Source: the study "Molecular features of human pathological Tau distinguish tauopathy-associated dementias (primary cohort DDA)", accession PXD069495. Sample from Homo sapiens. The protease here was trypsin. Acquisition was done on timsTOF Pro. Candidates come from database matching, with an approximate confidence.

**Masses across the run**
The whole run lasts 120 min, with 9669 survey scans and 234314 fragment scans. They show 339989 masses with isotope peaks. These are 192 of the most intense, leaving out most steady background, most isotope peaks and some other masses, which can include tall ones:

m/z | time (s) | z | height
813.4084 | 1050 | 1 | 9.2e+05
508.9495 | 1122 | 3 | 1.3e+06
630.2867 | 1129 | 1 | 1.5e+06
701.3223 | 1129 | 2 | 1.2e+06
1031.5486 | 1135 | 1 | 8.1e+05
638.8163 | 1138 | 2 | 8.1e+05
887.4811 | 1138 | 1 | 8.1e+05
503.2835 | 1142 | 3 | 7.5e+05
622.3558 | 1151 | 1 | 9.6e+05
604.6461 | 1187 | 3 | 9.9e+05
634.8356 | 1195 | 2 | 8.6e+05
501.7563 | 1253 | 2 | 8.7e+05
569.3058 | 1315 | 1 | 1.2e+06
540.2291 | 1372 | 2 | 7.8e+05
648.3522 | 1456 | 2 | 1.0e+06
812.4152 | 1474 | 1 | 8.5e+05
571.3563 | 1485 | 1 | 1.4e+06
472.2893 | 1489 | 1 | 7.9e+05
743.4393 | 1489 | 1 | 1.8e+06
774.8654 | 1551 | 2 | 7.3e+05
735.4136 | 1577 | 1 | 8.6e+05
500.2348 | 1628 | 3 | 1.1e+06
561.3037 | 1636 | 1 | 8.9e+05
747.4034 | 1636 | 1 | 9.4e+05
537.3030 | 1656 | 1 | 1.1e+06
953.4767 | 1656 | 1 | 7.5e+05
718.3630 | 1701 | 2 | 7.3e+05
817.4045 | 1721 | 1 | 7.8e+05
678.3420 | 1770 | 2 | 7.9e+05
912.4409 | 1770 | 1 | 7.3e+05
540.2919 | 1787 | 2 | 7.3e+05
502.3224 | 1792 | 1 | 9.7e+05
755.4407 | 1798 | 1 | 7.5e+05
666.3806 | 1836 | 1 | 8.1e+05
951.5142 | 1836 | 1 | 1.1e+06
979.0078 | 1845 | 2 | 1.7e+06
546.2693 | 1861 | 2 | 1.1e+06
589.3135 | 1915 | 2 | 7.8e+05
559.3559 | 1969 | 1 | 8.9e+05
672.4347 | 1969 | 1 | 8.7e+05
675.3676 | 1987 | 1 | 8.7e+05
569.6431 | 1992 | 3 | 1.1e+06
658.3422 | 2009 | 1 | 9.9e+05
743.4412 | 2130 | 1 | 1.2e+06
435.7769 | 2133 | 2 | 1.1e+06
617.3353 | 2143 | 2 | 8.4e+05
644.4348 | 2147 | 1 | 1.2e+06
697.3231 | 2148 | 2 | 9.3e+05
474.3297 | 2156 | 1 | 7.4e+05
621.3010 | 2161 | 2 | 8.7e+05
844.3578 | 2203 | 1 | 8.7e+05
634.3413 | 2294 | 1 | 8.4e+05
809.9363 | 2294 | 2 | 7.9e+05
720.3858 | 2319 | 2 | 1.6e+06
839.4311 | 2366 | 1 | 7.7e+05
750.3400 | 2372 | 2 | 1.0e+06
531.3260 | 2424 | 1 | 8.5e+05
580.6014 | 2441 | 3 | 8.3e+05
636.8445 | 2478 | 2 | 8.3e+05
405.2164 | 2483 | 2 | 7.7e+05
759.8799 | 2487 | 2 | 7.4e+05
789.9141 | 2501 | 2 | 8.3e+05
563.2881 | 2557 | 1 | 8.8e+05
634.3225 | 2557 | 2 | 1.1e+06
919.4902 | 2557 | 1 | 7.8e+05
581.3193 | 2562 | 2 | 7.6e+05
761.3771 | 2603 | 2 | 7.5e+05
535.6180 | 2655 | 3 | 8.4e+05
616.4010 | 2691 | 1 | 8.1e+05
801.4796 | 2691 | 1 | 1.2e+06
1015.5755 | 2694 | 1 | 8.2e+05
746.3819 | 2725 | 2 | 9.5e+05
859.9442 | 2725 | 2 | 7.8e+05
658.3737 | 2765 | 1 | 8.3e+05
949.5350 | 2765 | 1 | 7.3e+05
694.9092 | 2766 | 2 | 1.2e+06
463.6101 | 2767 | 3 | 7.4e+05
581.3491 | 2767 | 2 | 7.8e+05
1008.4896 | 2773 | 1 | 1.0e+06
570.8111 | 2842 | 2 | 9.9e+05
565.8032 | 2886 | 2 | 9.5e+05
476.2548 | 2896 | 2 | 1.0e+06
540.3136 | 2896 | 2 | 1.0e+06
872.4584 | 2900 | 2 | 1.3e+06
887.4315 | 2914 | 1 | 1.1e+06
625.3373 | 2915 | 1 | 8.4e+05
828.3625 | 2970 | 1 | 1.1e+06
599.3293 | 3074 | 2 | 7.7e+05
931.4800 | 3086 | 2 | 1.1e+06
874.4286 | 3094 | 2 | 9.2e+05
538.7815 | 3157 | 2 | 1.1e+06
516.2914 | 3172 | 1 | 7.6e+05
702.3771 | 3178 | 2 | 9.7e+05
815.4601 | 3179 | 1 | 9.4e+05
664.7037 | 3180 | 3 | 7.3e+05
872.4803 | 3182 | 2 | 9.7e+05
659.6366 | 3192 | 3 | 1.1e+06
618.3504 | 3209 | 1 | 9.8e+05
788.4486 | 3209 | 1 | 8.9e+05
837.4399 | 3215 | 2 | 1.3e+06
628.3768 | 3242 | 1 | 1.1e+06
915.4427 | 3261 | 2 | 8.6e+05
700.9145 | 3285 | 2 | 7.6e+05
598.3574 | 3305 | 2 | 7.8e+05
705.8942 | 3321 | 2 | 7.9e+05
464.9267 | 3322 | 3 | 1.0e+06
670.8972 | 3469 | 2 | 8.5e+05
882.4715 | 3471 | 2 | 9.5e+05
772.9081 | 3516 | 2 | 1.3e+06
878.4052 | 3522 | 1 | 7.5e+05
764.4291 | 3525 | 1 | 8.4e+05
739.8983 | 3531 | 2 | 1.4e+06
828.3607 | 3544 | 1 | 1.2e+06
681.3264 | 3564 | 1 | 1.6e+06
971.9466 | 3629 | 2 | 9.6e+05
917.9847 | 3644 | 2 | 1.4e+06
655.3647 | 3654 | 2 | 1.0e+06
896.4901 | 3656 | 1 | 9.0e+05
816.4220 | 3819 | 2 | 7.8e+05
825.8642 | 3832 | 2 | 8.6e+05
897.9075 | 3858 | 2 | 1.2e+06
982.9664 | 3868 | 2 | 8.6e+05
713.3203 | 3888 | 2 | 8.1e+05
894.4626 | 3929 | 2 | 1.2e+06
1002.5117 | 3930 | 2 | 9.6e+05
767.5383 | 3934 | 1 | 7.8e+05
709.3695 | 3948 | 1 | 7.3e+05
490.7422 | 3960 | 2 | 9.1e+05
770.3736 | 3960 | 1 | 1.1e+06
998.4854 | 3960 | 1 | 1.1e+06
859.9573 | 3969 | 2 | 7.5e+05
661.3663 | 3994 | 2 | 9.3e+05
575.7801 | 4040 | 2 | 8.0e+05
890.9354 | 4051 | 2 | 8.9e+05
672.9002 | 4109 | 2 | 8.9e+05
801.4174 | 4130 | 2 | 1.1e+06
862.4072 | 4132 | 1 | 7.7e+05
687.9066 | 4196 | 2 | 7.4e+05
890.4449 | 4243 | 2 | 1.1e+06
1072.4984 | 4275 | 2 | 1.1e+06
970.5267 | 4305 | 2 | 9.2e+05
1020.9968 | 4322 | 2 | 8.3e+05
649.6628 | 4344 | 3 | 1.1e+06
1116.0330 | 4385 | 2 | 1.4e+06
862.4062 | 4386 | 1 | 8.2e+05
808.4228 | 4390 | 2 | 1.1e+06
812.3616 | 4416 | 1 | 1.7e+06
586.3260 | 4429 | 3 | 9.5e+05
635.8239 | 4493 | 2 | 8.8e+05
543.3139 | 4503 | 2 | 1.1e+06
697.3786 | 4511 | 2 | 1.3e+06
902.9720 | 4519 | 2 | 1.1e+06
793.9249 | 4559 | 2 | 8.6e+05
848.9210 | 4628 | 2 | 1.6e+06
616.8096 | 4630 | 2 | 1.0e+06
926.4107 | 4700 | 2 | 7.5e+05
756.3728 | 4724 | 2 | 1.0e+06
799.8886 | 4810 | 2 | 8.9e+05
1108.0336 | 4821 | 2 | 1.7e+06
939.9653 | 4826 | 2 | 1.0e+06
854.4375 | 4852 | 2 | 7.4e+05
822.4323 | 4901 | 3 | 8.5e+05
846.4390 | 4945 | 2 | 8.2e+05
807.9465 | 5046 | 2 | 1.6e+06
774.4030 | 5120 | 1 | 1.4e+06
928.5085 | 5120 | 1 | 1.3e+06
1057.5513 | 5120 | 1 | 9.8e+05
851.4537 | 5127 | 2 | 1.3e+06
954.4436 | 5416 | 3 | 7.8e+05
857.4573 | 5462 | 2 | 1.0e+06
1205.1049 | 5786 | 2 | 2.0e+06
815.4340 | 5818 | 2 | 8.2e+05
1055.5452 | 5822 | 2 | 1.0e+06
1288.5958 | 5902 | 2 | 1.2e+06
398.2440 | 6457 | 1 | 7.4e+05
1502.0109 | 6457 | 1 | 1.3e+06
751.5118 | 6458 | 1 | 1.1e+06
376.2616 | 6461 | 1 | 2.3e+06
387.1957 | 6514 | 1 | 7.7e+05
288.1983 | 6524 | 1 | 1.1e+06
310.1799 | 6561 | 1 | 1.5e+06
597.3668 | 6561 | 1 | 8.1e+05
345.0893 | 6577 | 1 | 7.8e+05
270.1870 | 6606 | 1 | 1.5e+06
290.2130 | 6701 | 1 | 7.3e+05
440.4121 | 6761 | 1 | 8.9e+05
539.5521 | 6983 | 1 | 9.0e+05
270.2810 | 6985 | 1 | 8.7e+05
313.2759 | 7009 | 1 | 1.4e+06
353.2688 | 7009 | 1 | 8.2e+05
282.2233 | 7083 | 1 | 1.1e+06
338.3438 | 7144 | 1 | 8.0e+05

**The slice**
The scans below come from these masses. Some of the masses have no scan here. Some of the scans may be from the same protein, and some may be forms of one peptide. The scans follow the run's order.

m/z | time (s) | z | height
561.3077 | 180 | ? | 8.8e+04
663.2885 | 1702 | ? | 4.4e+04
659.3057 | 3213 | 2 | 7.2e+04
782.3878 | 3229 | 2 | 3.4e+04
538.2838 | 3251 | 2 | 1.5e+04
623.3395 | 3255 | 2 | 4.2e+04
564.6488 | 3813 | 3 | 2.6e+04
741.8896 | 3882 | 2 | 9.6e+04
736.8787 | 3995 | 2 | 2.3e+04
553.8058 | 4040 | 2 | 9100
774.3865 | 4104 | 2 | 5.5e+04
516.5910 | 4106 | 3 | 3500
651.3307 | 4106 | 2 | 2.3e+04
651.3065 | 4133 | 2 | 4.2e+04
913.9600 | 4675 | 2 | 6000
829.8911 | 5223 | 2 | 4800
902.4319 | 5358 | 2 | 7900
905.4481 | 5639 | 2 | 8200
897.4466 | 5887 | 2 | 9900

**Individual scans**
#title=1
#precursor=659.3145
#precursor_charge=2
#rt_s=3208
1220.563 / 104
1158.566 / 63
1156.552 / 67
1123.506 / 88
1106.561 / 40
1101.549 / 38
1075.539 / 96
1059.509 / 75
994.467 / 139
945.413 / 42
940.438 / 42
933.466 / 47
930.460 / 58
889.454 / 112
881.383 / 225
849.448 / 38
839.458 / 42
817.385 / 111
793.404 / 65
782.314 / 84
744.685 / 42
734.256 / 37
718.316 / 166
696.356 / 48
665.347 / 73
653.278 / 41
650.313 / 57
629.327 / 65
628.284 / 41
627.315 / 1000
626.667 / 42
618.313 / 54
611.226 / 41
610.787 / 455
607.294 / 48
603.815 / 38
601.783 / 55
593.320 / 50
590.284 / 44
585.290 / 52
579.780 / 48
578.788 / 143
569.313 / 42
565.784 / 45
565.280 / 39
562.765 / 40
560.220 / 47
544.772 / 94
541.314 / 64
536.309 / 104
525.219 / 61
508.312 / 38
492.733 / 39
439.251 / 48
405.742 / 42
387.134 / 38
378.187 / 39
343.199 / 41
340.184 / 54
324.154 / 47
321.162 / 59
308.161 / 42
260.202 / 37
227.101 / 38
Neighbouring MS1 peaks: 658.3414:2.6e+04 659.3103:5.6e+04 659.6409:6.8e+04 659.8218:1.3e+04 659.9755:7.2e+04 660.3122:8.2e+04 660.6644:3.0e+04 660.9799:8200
Explained peaks: y2 (321.162) | y3 (378.187) | y4 (525.219) | y5 (653.278) | y6 (782.314) | y7 (881.383) | y8 (994.467) | y9 (1123.506) | y10 (1220.563) | y10++ (610.787) | b3 (324.154) | b5 (536.309) | b6 (665.347) | b7 (793.404) | b8 (940.438) | y6-CH4SO (718.316) | y7-CH4SO (817.385) | y9-CH4SO (1059.509) | y10-CH4SO++ (578.788) | y10-H2O++ (601.783) | b9-CH4SO (933.466) | a5 (508.312) | prec-CH4SO++ (627.315) | prec-H2O++ (650.313) | PEI internal (340.184) | PEIV internal (439.251) | PEIVEQ internal (696.356)
Sequence: PPEIVEQM[Oxidation]GC[Propionamide]K
Confidence: firm, 99%
Next best: none found
From: Vesicle-fusing ATPase (NSF, P46459)

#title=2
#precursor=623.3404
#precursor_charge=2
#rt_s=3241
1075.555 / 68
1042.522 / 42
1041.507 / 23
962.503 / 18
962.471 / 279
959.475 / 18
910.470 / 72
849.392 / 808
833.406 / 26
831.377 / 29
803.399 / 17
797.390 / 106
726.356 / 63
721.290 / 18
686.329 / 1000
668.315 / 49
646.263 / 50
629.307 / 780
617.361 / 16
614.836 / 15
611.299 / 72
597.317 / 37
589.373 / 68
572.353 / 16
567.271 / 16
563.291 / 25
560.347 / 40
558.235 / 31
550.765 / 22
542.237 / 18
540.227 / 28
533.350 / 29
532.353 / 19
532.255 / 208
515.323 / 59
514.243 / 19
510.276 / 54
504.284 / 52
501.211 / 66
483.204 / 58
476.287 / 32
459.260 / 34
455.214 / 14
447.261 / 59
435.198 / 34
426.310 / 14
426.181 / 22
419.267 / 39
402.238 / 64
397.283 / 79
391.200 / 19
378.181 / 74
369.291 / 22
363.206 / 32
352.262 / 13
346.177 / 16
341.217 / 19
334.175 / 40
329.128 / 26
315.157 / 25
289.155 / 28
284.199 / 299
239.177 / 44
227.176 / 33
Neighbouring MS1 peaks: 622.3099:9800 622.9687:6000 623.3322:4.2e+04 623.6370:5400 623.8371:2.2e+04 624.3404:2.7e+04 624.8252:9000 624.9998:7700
Explained peaks: y3 (378.181) | y4 (435.198) | y5 (532.255) | y6 (629.307) | y6++ (315.157) | y7 (686.329) | y8 (849.392) | y9 (962.471) | y10 (1075.555) | b3 (284.199) | b4 (397.283) | b5 (560.347) | b6 (617.361) | b10 (1042.522) | a5 (532.353) | a6 (589.373) | prec-NH3++ (614.836) | IL internal (227.176) | PGC[Propionamide] internal (329.128) | LYG internal (334.175) | PPGC[Propionamide] internal (426.181) | LLYG internal (447.261) | PPGC[Propionamide]G internal (483.204)
Sequence: GILLYGPPGC[Propionamide]GK
Confidence: firm, 99%
Next best: none found
From: Vesicle-fusing ATPase (NSF, P46459)

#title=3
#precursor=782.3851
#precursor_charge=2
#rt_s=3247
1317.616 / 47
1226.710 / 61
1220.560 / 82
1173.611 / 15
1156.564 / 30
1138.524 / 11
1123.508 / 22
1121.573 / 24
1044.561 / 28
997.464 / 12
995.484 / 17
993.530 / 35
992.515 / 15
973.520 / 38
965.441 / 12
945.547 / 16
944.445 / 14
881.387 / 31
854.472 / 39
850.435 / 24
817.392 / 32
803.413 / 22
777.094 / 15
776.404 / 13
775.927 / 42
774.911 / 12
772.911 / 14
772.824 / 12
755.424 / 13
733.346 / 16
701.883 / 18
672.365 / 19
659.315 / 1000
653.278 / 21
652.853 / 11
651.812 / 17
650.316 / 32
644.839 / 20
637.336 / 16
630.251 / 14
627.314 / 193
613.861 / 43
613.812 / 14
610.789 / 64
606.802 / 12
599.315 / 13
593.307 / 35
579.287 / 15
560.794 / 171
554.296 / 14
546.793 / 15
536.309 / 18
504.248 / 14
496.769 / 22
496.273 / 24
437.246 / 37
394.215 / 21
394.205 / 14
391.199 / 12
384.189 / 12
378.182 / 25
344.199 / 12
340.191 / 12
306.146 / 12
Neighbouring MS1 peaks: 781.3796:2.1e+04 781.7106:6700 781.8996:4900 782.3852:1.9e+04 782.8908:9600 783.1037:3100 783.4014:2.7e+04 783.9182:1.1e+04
Compared with scan 1, the neutral mass is about 246.14 Da heavier. Recurring here: scan 1's y3, y5, y7, y9, y10 and y10++.
Explained peaks: y3 (378.182) | y5 (653.278) | y7 (881.387) | y9 (1123.508) | y10 (1220.560) | y10++ (610.789) | y11 (1317.616) | y11++ (659.315) | b3 (344.199) | y7-CH4SO (817.392) | y10-CH4SO (1156.564) | y11-CH4SO++ (627.314) | y11-H2O++ (650.316) | PPEIV internal (536.309)
Sequence: VFPPEIVEQM[Oxidation]GC[Propionamide]K
Confidence: firm, 99%
Next best: none found
From: Vesicle-fusing ATPase (NSF, P46459)

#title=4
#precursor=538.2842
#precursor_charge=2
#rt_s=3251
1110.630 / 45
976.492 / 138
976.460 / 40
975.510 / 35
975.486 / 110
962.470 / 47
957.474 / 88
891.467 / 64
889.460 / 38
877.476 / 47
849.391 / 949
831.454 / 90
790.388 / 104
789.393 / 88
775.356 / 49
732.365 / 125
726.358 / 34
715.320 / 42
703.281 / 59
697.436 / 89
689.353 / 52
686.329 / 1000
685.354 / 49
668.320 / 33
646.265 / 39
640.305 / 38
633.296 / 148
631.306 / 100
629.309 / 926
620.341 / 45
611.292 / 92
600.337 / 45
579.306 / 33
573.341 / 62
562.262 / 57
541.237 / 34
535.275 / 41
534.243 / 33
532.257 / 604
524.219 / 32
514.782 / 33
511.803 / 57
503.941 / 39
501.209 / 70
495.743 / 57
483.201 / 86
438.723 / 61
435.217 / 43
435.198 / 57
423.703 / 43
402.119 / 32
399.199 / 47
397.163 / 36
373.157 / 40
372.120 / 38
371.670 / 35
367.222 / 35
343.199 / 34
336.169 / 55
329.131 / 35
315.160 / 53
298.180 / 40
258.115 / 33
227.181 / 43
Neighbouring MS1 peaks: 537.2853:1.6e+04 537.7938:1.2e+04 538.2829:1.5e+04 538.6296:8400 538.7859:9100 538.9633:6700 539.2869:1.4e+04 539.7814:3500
Relative to scan 2, the neutral mass is about 170.11 Da lighter. Recurring here: scan 2's y4, y5, y6, y6++, y7, y8 and y9.
Explained peaks: y4 (435.198) | y5 (532.257) | y6 (629.309) | y6++ (315.160) | y7 (686.329) | y8 (849.391) | y9 (962.470) | y5-NH3++ (258.115) | PPGC[Propionamide]G internal (483.201)
Sequence: LLYGPPGC[Propionamide]GK
Confidence: firm, 99%
Next best: none found
From: Vesicle-fusing ATPase (NSF, P46459) (or a close relative)

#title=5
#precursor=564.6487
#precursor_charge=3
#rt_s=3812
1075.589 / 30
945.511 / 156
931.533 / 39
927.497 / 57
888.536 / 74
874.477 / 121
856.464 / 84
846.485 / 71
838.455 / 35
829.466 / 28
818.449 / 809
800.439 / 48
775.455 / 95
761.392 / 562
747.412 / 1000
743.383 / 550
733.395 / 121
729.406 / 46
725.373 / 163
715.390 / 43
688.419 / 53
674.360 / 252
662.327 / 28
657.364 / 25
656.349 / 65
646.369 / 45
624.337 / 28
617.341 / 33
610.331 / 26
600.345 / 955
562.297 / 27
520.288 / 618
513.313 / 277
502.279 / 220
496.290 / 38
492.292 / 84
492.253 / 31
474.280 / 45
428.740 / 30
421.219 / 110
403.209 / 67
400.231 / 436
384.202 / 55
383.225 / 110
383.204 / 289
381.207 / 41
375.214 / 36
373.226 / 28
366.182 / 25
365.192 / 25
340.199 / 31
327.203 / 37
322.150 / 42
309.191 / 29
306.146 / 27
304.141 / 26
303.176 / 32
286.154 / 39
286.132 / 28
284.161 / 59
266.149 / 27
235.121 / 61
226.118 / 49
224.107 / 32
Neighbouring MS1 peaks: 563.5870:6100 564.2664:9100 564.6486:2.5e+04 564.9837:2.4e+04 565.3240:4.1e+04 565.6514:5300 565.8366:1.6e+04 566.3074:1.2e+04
Explained peaks: y2 (303.176) | y3 (400.231) | y4 (513.313) | y5 (600.345) | y6 (747.412) | y7 (818.449) | y8 (931.533) | y10 (1075.589) | y14++ (729.406) | b2 (235.121) | b3 (322.150) | b4 (421.219) | b5 (520.288) | b6 (617.341) | b7 (674.360) | b8 (761.392) | b9 (874.477) | b10 (945.511) | y2-NH3 (286.154) | y3-NH3 (383.204) | y4-NH3 (496.290) | y7-H2O (800.439) | b3-H2O (304.141) | b4-H2O (403.209) | b5-H2O (502.279) | b7-H2O (656.349) | b8-H2O (743.383) | b9-H2O (856.464) | b9-H2O++ (428.740) | b10-H2O (927.497) | a5 (492.292) | a7 (646.369) | a8 (733.395) | a9 (846.485) | PQ internal (226.118) | PSV-H2O internal (266.149) | PSV internal (284.161) | AFS internal (306.146) | PSVV internal (383.225)
Sequence: HPSVVPGSIAFSLPQR
Confidence: firm, 99%
Next best: none found
From: Vesicle-fusing ATPase (NSF, P46459)

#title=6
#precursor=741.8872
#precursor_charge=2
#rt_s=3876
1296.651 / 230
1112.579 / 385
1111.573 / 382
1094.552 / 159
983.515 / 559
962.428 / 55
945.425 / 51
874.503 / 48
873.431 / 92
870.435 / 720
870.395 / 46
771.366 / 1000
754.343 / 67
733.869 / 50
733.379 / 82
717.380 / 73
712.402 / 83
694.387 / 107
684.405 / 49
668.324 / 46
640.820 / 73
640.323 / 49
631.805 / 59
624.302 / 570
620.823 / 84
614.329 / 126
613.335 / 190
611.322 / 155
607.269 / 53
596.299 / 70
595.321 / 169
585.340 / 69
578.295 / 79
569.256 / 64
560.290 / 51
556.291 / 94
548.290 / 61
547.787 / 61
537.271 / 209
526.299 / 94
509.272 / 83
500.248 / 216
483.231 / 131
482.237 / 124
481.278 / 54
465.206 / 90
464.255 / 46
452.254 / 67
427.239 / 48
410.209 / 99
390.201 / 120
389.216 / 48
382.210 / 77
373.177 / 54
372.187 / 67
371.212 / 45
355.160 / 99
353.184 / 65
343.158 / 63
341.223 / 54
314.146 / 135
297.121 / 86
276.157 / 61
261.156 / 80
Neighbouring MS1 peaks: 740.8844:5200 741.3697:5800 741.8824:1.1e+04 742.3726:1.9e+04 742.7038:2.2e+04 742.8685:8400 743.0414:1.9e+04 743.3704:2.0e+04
Explained peaks: y2 (276.157) | y3 (390.201) | y4 (537.271) | y5 (624.302) | y6 (771.366) | y7 (870.435) | y8 (983.515) | y9 (1111.573) | y9++ (556.291) | y11 (1296.651) | b4 (372.187) | b5 (500.248) | b6 (613.335) | b7 (712.402) | y3-NH3 (373.177) | y5-NH3 (607.269) | y6-NH3 (754.343) | y9-NH3 (1094.552) | y9-NH3++ (547.787) | y10-H2O++ (611.322) | y11-NH3++ (640.323) | b4-NH3 (355.160) | b5-H2O (482.237) | b6-H2O (595.321) | b6-NH3 (596.299) | b7-H2O (694.387) | a6 (585.340) | a7 (684.405) | prec-NH3++ (733.379) | GQQ internal (314.146) | y9-NH3++ isotope (548.290) | y11-NH3++ isotope (640.820) | y9 isotope (1112.579)
Sequence: SVGQQLVFSFNEK
Confidence: firm, 99%
Next best: none found
From: Vesicle-fusing ATPase (NSF, P46459)

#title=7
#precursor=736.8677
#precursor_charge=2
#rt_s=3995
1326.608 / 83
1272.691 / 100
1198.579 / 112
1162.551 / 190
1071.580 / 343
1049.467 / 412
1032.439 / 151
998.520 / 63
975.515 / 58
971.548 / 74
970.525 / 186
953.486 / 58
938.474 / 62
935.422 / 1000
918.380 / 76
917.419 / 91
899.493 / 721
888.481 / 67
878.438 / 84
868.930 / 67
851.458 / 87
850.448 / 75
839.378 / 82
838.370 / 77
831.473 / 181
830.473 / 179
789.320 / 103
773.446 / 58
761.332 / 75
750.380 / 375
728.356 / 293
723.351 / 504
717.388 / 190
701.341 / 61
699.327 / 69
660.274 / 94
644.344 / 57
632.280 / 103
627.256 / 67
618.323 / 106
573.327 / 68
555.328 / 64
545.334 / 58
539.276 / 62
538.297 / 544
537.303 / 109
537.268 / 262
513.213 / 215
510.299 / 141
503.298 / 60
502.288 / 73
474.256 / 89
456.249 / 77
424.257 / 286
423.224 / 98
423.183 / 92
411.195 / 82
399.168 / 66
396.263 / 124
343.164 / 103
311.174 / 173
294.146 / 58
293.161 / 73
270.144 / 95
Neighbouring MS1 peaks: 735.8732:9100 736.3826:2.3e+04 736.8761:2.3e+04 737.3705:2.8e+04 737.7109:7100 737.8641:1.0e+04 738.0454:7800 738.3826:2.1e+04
Explained peaks: y3 (423.224) | y4 (537.268) | y5 (723.351) | y6 (838.370) | y7 (935.422) | y8 (1049.467) | y9 (1162.551) | b3 (311.174) | b4 (424.257) | b5 (538.297) | b7 (750.380) | b11 (1326.608) | y7-H2O (917.419) | y8-NH3 (1032.439) | b3-H2O (293.161) | b3-NH3 (294.146) | b6-NH3 (618.323) | a4 (396.263) | prec-NH3++ (728.356) | PDW internal (399.168) | NPDW internal (513.213) | PDWNF internal (660.274) | PDWNFE internal (789.320) | y6 isotope (839.378)
Sequence: QS[Dehydrated]IINPDWNFEK
Confidence: good, 85%
Next best: none found
From: Vesicle-fusing ATPase (NSF, P46459)

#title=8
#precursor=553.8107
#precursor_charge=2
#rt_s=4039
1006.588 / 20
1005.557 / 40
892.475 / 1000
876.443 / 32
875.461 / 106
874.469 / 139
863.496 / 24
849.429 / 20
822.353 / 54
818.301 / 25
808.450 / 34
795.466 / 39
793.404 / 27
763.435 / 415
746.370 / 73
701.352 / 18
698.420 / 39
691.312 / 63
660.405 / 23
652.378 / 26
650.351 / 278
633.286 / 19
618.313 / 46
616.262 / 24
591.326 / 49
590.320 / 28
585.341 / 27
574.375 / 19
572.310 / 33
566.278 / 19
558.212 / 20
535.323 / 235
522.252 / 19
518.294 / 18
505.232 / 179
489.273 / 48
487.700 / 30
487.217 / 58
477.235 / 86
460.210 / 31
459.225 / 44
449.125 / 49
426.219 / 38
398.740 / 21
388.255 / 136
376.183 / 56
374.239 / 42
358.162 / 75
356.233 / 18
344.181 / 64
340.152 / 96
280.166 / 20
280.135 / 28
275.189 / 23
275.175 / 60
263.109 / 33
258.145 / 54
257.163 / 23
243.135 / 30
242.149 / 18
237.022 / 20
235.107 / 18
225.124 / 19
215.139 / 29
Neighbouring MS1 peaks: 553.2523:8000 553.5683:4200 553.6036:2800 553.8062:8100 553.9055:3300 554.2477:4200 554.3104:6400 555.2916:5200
Explained peaks: y2 (275.175) | y3 (388.255) | y4 (535.323) | y5 (650.351) | y6 (763.435) | y7 (892.475) | y8 (1005.557) | b2 (215.139) | b3 (344.181) | y2-NH3 (258.145) | y4-NH3 (518.294) | y7-H2O (874.469) | b6-H2O (701.352) | IE-H2O internal (225.124) | LQ internal (242.149) | IE internal (243.135) | EID-H2O internal (340.152) | EID internal (358.162) | IDFL internal (489.273) | EIDF internal (505.232)
Sequence: TIEIDFLQK
Confidence: firm, 99%
Next best: none found
From: Vesicle-fusing ATPase (NSF, P46459)

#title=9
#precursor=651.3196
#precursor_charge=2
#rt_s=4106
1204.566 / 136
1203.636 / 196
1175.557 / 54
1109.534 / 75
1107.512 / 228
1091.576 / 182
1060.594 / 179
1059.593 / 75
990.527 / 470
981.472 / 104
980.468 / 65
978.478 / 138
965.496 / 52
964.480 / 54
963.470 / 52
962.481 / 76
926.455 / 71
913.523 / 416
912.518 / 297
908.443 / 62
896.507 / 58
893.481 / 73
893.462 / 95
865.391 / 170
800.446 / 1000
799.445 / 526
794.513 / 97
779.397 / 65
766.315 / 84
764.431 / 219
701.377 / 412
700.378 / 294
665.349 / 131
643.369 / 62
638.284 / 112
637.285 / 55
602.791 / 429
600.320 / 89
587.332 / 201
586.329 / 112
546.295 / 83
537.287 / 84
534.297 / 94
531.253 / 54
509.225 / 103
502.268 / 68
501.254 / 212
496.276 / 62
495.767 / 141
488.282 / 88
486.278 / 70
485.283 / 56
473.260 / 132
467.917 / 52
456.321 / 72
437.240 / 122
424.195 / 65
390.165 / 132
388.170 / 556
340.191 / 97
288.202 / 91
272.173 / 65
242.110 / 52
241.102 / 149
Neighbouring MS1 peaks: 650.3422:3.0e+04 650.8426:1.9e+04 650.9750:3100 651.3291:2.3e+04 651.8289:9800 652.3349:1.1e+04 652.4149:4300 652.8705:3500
Compared with scan 1, this peptide measures about 15.99 Da lighter. Recurring here: scan 1's b6. Shifted by that mass: scan 1's y4 to 509.225, y5 to 637.285, y6 to 766.315, y7 to 865.391, y8 to 978.478.
Explained peaks: y4 (509.225) | y5 (637.285) | y6 (766.315) | y7 (865.391) | y8 (978.478) | y9 (1107.512) | y10 (1204.566) | y10++ (602.791) | b4 (437.240) | b6 (665.349) | b9 (981.472) | y7-H2O++ (424.195) | b9-H2O (963.470) | b9-H2O isotope (964.480)
Sequence: PPEIVEQMGC[Propionamide]K
Confidence: firm, 99%
Next best: none found
From: Vesicle-fusing ATPase (NSF, P46459)

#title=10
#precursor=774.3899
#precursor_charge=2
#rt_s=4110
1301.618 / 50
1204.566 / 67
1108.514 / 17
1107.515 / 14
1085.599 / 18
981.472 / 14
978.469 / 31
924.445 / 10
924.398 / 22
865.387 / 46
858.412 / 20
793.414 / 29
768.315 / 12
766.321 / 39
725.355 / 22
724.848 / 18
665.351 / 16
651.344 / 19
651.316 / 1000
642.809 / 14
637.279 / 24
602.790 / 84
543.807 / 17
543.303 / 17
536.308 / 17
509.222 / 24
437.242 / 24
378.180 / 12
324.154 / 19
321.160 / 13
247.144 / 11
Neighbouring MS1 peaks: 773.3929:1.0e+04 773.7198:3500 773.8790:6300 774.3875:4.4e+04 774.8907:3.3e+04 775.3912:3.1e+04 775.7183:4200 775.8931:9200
Compared with scan 3, the neutral mass is about 15.99 Da lighter. The peaks in common include scan 3's y3. Moved by the same mass, divided by the ion's charge: scan 3's y5 to 637.279, y7 to 865.387, y9 to 1107.515, y10 to 1204.566, y10++ to 602.790.
Explained peaks: y2 (321.160) | y3 (378.180) | y4 (509.222) | y5 (637.279) | y6 (766.321) | y7 (865.387) | y8 (978.469) | y9 (1107.515) | y10 (1204.566) | y10++ (602.790) | y11 (1301.618) | y11++ (651.316) | y12++ (724.848) | b2 (247.144) | PPE internal (324.154) | PPEIV internal (536.308) | PPEIVE internal (665.351) | y12++ isotope (725.355) | y9 isotope (1108.514)
Sequence: VFPPEIVEQMGC[Propionamide]K
Confidence: firm, 99%
Next best: none found
From: Vesicle-fusing ATPase (NSF, P46459)

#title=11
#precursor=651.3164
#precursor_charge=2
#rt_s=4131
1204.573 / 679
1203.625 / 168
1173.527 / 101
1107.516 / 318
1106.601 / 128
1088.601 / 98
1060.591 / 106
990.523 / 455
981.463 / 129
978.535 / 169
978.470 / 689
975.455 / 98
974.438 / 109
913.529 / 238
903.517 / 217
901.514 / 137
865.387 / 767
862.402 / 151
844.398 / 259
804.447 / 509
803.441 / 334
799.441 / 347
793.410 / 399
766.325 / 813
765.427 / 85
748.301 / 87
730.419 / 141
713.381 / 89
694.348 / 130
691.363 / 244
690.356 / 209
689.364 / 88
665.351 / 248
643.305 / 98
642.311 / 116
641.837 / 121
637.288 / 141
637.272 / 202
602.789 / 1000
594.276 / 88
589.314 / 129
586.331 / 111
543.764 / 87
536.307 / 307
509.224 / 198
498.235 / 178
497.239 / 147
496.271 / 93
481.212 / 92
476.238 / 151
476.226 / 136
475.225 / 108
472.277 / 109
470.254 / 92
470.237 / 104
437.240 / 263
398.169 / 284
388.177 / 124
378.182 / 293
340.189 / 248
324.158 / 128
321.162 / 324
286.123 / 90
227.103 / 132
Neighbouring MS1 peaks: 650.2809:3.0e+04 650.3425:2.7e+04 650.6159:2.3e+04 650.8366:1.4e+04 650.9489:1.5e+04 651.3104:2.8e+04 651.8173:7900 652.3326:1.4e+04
The same precursor as scan 9 and at about the same time. Recurring here: scan 9's y4, y5, y6, y7, y8, y9, y10 and y10++.
Explained peaks: y2 (321.162) | y3 (378.182) | y4 (509.224) | y5 (637.272) | y6 (766.325) | y7 (865.387) | y8 (978.470) | y9 (1107.516) | y10 (1204.573) | y10++ (602.789) | b3 (324.158) | b4 (437.240) | b5 (536.307) | b6 (665.351) | b7 (793.410) | b9 (981.463) | y6-H2O (748.301) | y10-NH3++ (594.276) | prec-H2O++ (642.311) | PE internal (227.103) | PEI internal (340.189)
Sequence: PPEIVEQMGC[Propionamide]K
Confidence: firm, 99%
Next best: none found
From: Vesicle-fusing ATPase (NSF, P46459)

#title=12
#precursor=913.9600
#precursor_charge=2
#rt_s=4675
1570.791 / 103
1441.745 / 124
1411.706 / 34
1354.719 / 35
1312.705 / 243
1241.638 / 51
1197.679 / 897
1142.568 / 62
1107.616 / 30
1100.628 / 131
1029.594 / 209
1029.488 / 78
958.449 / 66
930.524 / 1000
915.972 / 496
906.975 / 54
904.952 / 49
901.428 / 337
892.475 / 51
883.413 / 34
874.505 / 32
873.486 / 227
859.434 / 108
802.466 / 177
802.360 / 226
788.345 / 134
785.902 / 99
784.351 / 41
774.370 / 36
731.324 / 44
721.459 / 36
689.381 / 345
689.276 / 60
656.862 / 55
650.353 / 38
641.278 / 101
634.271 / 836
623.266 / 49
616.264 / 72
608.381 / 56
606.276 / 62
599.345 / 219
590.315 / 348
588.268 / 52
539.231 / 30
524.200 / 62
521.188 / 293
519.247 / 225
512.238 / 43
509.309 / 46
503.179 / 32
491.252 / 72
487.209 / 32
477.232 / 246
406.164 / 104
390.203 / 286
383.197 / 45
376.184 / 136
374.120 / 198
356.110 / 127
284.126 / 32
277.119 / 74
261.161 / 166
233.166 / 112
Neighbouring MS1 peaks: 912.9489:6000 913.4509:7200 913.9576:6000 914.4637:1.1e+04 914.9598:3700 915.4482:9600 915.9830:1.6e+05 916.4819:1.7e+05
Explained peaks: y5 (650.353) | y7 (892.475) | y11 (1354.719) | y12 (1411.706) | prec-H2O++ (904.952)
Sequence: QC[Propionamide]IGTM[Oxidation]TIEIDFLQK
Confidence: good, 90%
Next best: none found
From: Vesicle-fusing ATPase (NSF, P46459)

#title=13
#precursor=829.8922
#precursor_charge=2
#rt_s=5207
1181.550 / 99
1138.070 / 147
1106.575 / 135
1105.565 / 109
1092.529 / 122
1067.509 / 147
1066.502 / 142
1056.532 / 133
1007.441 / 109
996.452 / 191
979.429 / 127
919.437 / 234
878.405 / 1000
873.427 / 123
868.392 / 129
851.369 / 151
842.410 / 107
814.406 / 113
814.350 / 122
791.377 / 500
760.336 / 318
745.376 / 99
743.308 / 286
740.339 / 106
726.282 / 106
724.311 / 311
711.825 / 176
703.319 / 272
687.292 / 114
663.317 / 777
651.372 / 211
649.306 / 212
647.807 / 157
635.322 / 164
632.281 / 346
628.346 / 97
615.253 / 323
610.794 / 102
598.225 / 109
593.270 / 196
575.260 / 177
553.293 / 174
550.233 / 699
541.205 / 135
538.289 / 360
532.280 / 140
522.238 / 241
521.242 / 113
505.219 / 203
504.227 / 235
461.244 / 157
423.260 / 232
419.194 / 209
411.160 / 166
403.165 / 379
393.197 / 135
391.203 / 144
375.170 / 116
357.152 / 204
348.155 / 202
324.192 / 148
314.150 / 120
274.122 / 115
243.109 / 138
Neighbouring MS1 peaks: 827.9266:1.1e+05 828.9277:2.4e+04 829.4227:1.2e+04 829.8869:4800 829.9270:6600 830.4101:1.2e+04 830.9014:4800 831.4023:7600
Explained peaks: y5 (593.270) | y6 (740.339) | y7 (868.392) | y8 (996.452) | b3 (274.122) | b4 (403.165) | b5 (550.233) | b6 (663.317) | b7 (791.377) | b8 (919.437) | b9 (1066.502) | y3-NH3 (348.155) | y7-NH3 (851.369) | y8-NH3 (979.429) | a4 (375.170) | a5 (522.238) | a6 (635.322) | NNQ internal (357.152) | AAEF internal (419.194) | b9 isotope (1067.509)
Sequence: MAAEFIQQFNNQAF
Confidence: firm, 99%
Next best: none found
From: Vesicle-fusing ATPase (NSF, P46459)

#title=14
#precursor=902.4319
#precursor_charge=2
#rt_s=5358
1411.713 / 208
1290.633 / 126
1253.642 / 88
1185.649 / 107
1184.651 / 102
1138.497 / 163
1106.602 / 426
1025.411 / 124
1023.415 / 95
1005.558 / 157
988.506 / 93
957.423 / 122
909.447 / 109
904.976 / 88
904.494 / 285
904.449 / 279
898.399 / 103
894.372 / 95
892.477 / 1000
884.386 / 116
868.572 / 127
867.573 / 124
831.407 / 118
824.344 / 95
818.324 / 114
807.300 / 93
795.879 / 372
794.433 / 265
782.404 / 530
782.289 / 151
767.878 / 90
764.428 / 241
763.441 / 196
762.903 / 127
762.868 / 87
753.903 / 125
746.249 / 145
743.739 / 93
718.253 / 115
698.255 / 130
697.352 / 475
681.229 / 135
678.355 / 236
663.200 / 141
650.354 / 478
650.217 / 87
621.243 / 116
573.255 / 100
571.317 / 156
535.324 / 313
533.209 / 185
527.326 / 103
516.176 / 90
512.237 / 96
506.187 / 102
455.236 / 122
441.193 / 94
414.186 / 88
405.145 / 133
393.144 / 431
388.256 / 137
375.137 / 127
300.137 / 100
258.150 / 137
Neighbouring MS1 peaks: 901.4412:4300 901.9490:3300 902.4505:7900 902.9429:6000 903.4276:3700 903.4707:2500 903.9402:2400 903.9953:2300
Against scan 12, this peptide measures about 23.06 Da lighter. Shared peaks include scan 12's y5, y7 and y12.
Explained peaks: y3 (388.256) | y4 (535.324) | y5 (650.354) | y6 (763.441) | y7 (892.477) | y8 (1005.558) | y9 (1106.602) | y10 (1253.642) | y12 (1411.713) | y13++ (762.903) | b3 (393.144) | b6 (698.255) | y12-H2O++ (697.352) | y13-H2O++ (753.903) | b3-H2O (375.137) | b5-H2O (533.209) | b6-NH3 (681.229) | b8-H2O (894.372) | b9-H2O (1023.415)
Sequence: QC[Trioxidation]IGTM[Oxidation]TIEIDFLQK
Confidence: good, 85%
Next best: none found
From: Vesicle-fusing ATPase (NSF, P46459)

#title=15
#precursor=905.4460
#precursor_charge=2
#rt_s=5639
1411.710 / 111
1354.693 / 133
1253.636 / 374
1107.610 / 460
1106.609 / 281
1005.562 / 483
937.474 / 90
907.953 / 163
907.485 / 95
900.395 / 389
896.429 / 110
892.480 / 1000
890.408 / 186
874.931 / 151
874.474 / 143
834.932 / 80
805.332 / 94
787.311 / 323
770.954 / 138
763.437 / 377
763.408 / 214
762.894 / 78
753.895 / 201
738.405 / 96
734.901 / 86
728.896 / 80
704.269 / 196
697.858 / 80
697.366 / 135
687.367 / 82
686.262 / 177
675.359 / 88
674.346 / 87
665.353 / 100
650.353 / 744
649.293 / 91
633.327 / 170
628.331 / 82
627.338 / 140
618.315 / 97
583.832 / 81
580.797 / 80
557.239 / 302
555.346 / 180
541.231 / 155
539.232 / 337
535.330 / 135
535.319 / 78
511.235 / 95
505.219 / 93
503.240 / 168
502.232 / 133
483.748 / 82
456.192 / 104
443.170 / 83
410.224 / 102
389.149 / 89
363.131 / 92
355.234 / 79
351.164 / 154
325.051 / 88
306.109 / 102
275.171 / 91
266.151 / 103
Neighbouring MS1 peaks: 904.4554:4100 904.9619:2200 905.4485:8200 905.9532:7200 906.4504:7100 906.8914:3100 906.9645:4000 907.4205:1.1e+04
Compared with scan 12, this peptide measures about 17.03 Da lighter. Shared peaks include scan 12's y5, y7, y11 and y12.
Explained peaks: y2 (275.171) | y4 (535.319) | y5 (650.353) | y6 (763.437) | y7 (892.480) | y8 (1005.562) | y9 (1106.609) | y10 (1253.636) | y11 (1354.693) | y12 (1411.710) | y13++ (762.894) | b4 (456.192) | b5 (557.239) | b6 (704.269) | b7 (805.332) | y5-NH3 (633.327) | y7-H2O (874.474) | y10-H2O++ (618.315) | y12-H2O++ (697.366) | y12-NH3++ (697.858) | y13-H2O++ (753.895) | b5-H2O (539.232) | b6-H2O (686.262) | b7-H2O (787.311) | b8-H2O (900.395) | prec-H2O++ (896.429) | GTM[Oxidation] internal (306.109)
Sequence: [Gln->pyro-Glu]-QC[Propionamide]IGTM[Oxidation]TIEIDFLQK
Confidence: firm, 99%
Next best: none found
From: Vesicle-fusing ATPase (NSF, P46459)

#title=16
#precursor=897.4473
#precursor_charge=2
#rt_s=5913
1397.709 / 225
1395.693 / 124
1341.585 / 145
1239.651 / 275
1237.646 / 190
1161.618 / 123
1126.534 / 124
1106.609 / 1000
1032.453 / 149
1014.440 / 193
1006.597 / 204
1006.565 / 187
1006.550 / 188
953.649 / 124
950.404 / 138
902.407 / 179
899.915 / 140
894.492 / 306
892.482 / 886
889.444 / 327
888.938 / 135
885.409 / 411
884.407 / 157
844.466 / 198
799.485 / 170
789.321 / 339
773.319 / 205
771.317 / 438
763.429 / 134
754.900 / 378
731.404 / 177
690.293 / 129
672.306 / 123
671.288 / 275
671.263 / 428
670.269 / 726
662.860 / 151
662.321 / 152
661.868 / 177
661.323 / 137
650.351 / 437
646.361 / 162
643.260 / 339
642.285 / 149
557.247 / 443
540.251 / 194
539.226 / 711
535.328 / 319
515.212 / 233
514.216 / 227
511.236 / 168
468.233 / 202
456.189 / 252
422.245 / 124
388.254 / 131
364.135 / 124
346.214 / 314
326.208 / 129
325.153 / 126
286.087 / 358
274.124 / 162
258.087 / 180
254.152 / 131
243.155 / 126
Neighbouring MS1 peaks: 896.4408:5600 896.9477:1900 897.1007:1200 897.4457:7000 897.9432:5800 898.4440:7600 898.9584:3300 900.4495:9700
Compared with scan 15, this peptide measures about 16.00 Da lighter. Recurring here: scan 15's b4, b5, y4, y5, y6, y7 and y9. Moved by the same mass, divided by the ion's charge: that scan's b7 to 789.321, y10 to 1237.646, y12 to 1395.693, y13++ to 754.900.
Explained peaks: y3 (388.254) | y4 (535.328) | y5 (650.351) | y6 (763.429) | y7 (892.482) | y9 (1106.609) | y10 (1237.646) | y12 (1395.693) | y13++ (754.900) | b2 (286.087) | b4 (456.189) | b5 (557.247) | b7 (789.321) | b8 (902.407) | b5-H2O (539.226) | b6-H2O (670.269) | b6-NH3 (671.263) | b7-H2O (771.317) | b8-H2O (884.407) | b9-NH3 (1014.440) | b10-H2O (1126.534) | a2 (258.087) | prec-NH3++ (888.938)
Sequence: [Gln->pyro-Glu]-QC[Propionamide]IGTMTIEIDFLQK
Confidence: firm, 99%
Next best: none found
From: Vesicle-fusing ATPase (NSF, P46459)

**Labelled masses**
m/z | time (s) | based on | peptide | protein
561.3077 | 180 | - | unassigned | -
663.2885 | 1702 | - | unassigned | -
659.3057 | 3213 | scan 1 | PPEIVEQM[Oxidation]GC[Propionamide]K | NSF
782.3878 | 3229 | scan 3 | VFPPEIVEQM[Oxidation]GC[Propionamide]K | NSF
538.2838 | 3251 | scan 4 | LLYGPPGC[Propionamide]GK | NSF (or a close relative)
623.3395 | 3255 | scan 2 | GILLYGPPGC[Propionamide]GK | NSF
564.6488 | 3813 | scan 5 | HPSVVPGSIAFSLPQR | NSF
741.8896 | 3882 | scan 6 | SVGQQLVFSFNEK | NSF
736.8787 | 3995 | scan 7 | QS[Dehydrated]IINPDWNFEK | NSF
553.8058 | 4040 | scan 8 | TIEIDFLQK | NSF
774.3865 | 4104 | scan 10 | VFPPEIVEQMGC[Propionamide]K | NSF
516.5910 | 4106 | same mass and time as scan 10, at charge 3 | VFPPEIVEQMGC[Propionamide]K | NSF
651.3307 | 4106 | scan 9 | PPEIVEQMGC[Propionamide]K | NSF
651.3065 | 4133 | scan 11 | PPEIVEQMGC[Propionamide]K | NSF
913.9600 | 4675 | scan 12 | QC[Propionamide]IGTM[Oxidation]TIEIDFLQK | NSF
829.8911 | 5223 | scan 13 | MAAEFIQQFNNQAF | NSF
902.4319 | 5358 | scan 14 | QC[Trioxidation]IGTM[Oxidation]TIEIDFLQK | NSF
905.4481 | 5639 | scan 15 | [Gln->pyro-Glu]-QC[Propionamide]IGTM[Oxidation]TIEIDFLQK | NSF
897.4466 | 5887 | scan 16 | [Gln->pyro-Glu]-QC[Propionamide]IGTMTIEIDFLQK | NSF

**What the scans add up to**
- Scans 1, 2, 3, 4, 5, 6, 7, 8, 9, 10, 11, 12, 13, 14, 15 and 16: 10 peptides of Vesicle-fusing ATPase (NSF, P46459). These scans cover residues 52-67, 90-104, 117-143, 206-217, 239-251 and 255-266 of its 744 residues. 1 of the peptides could also come from a close relative.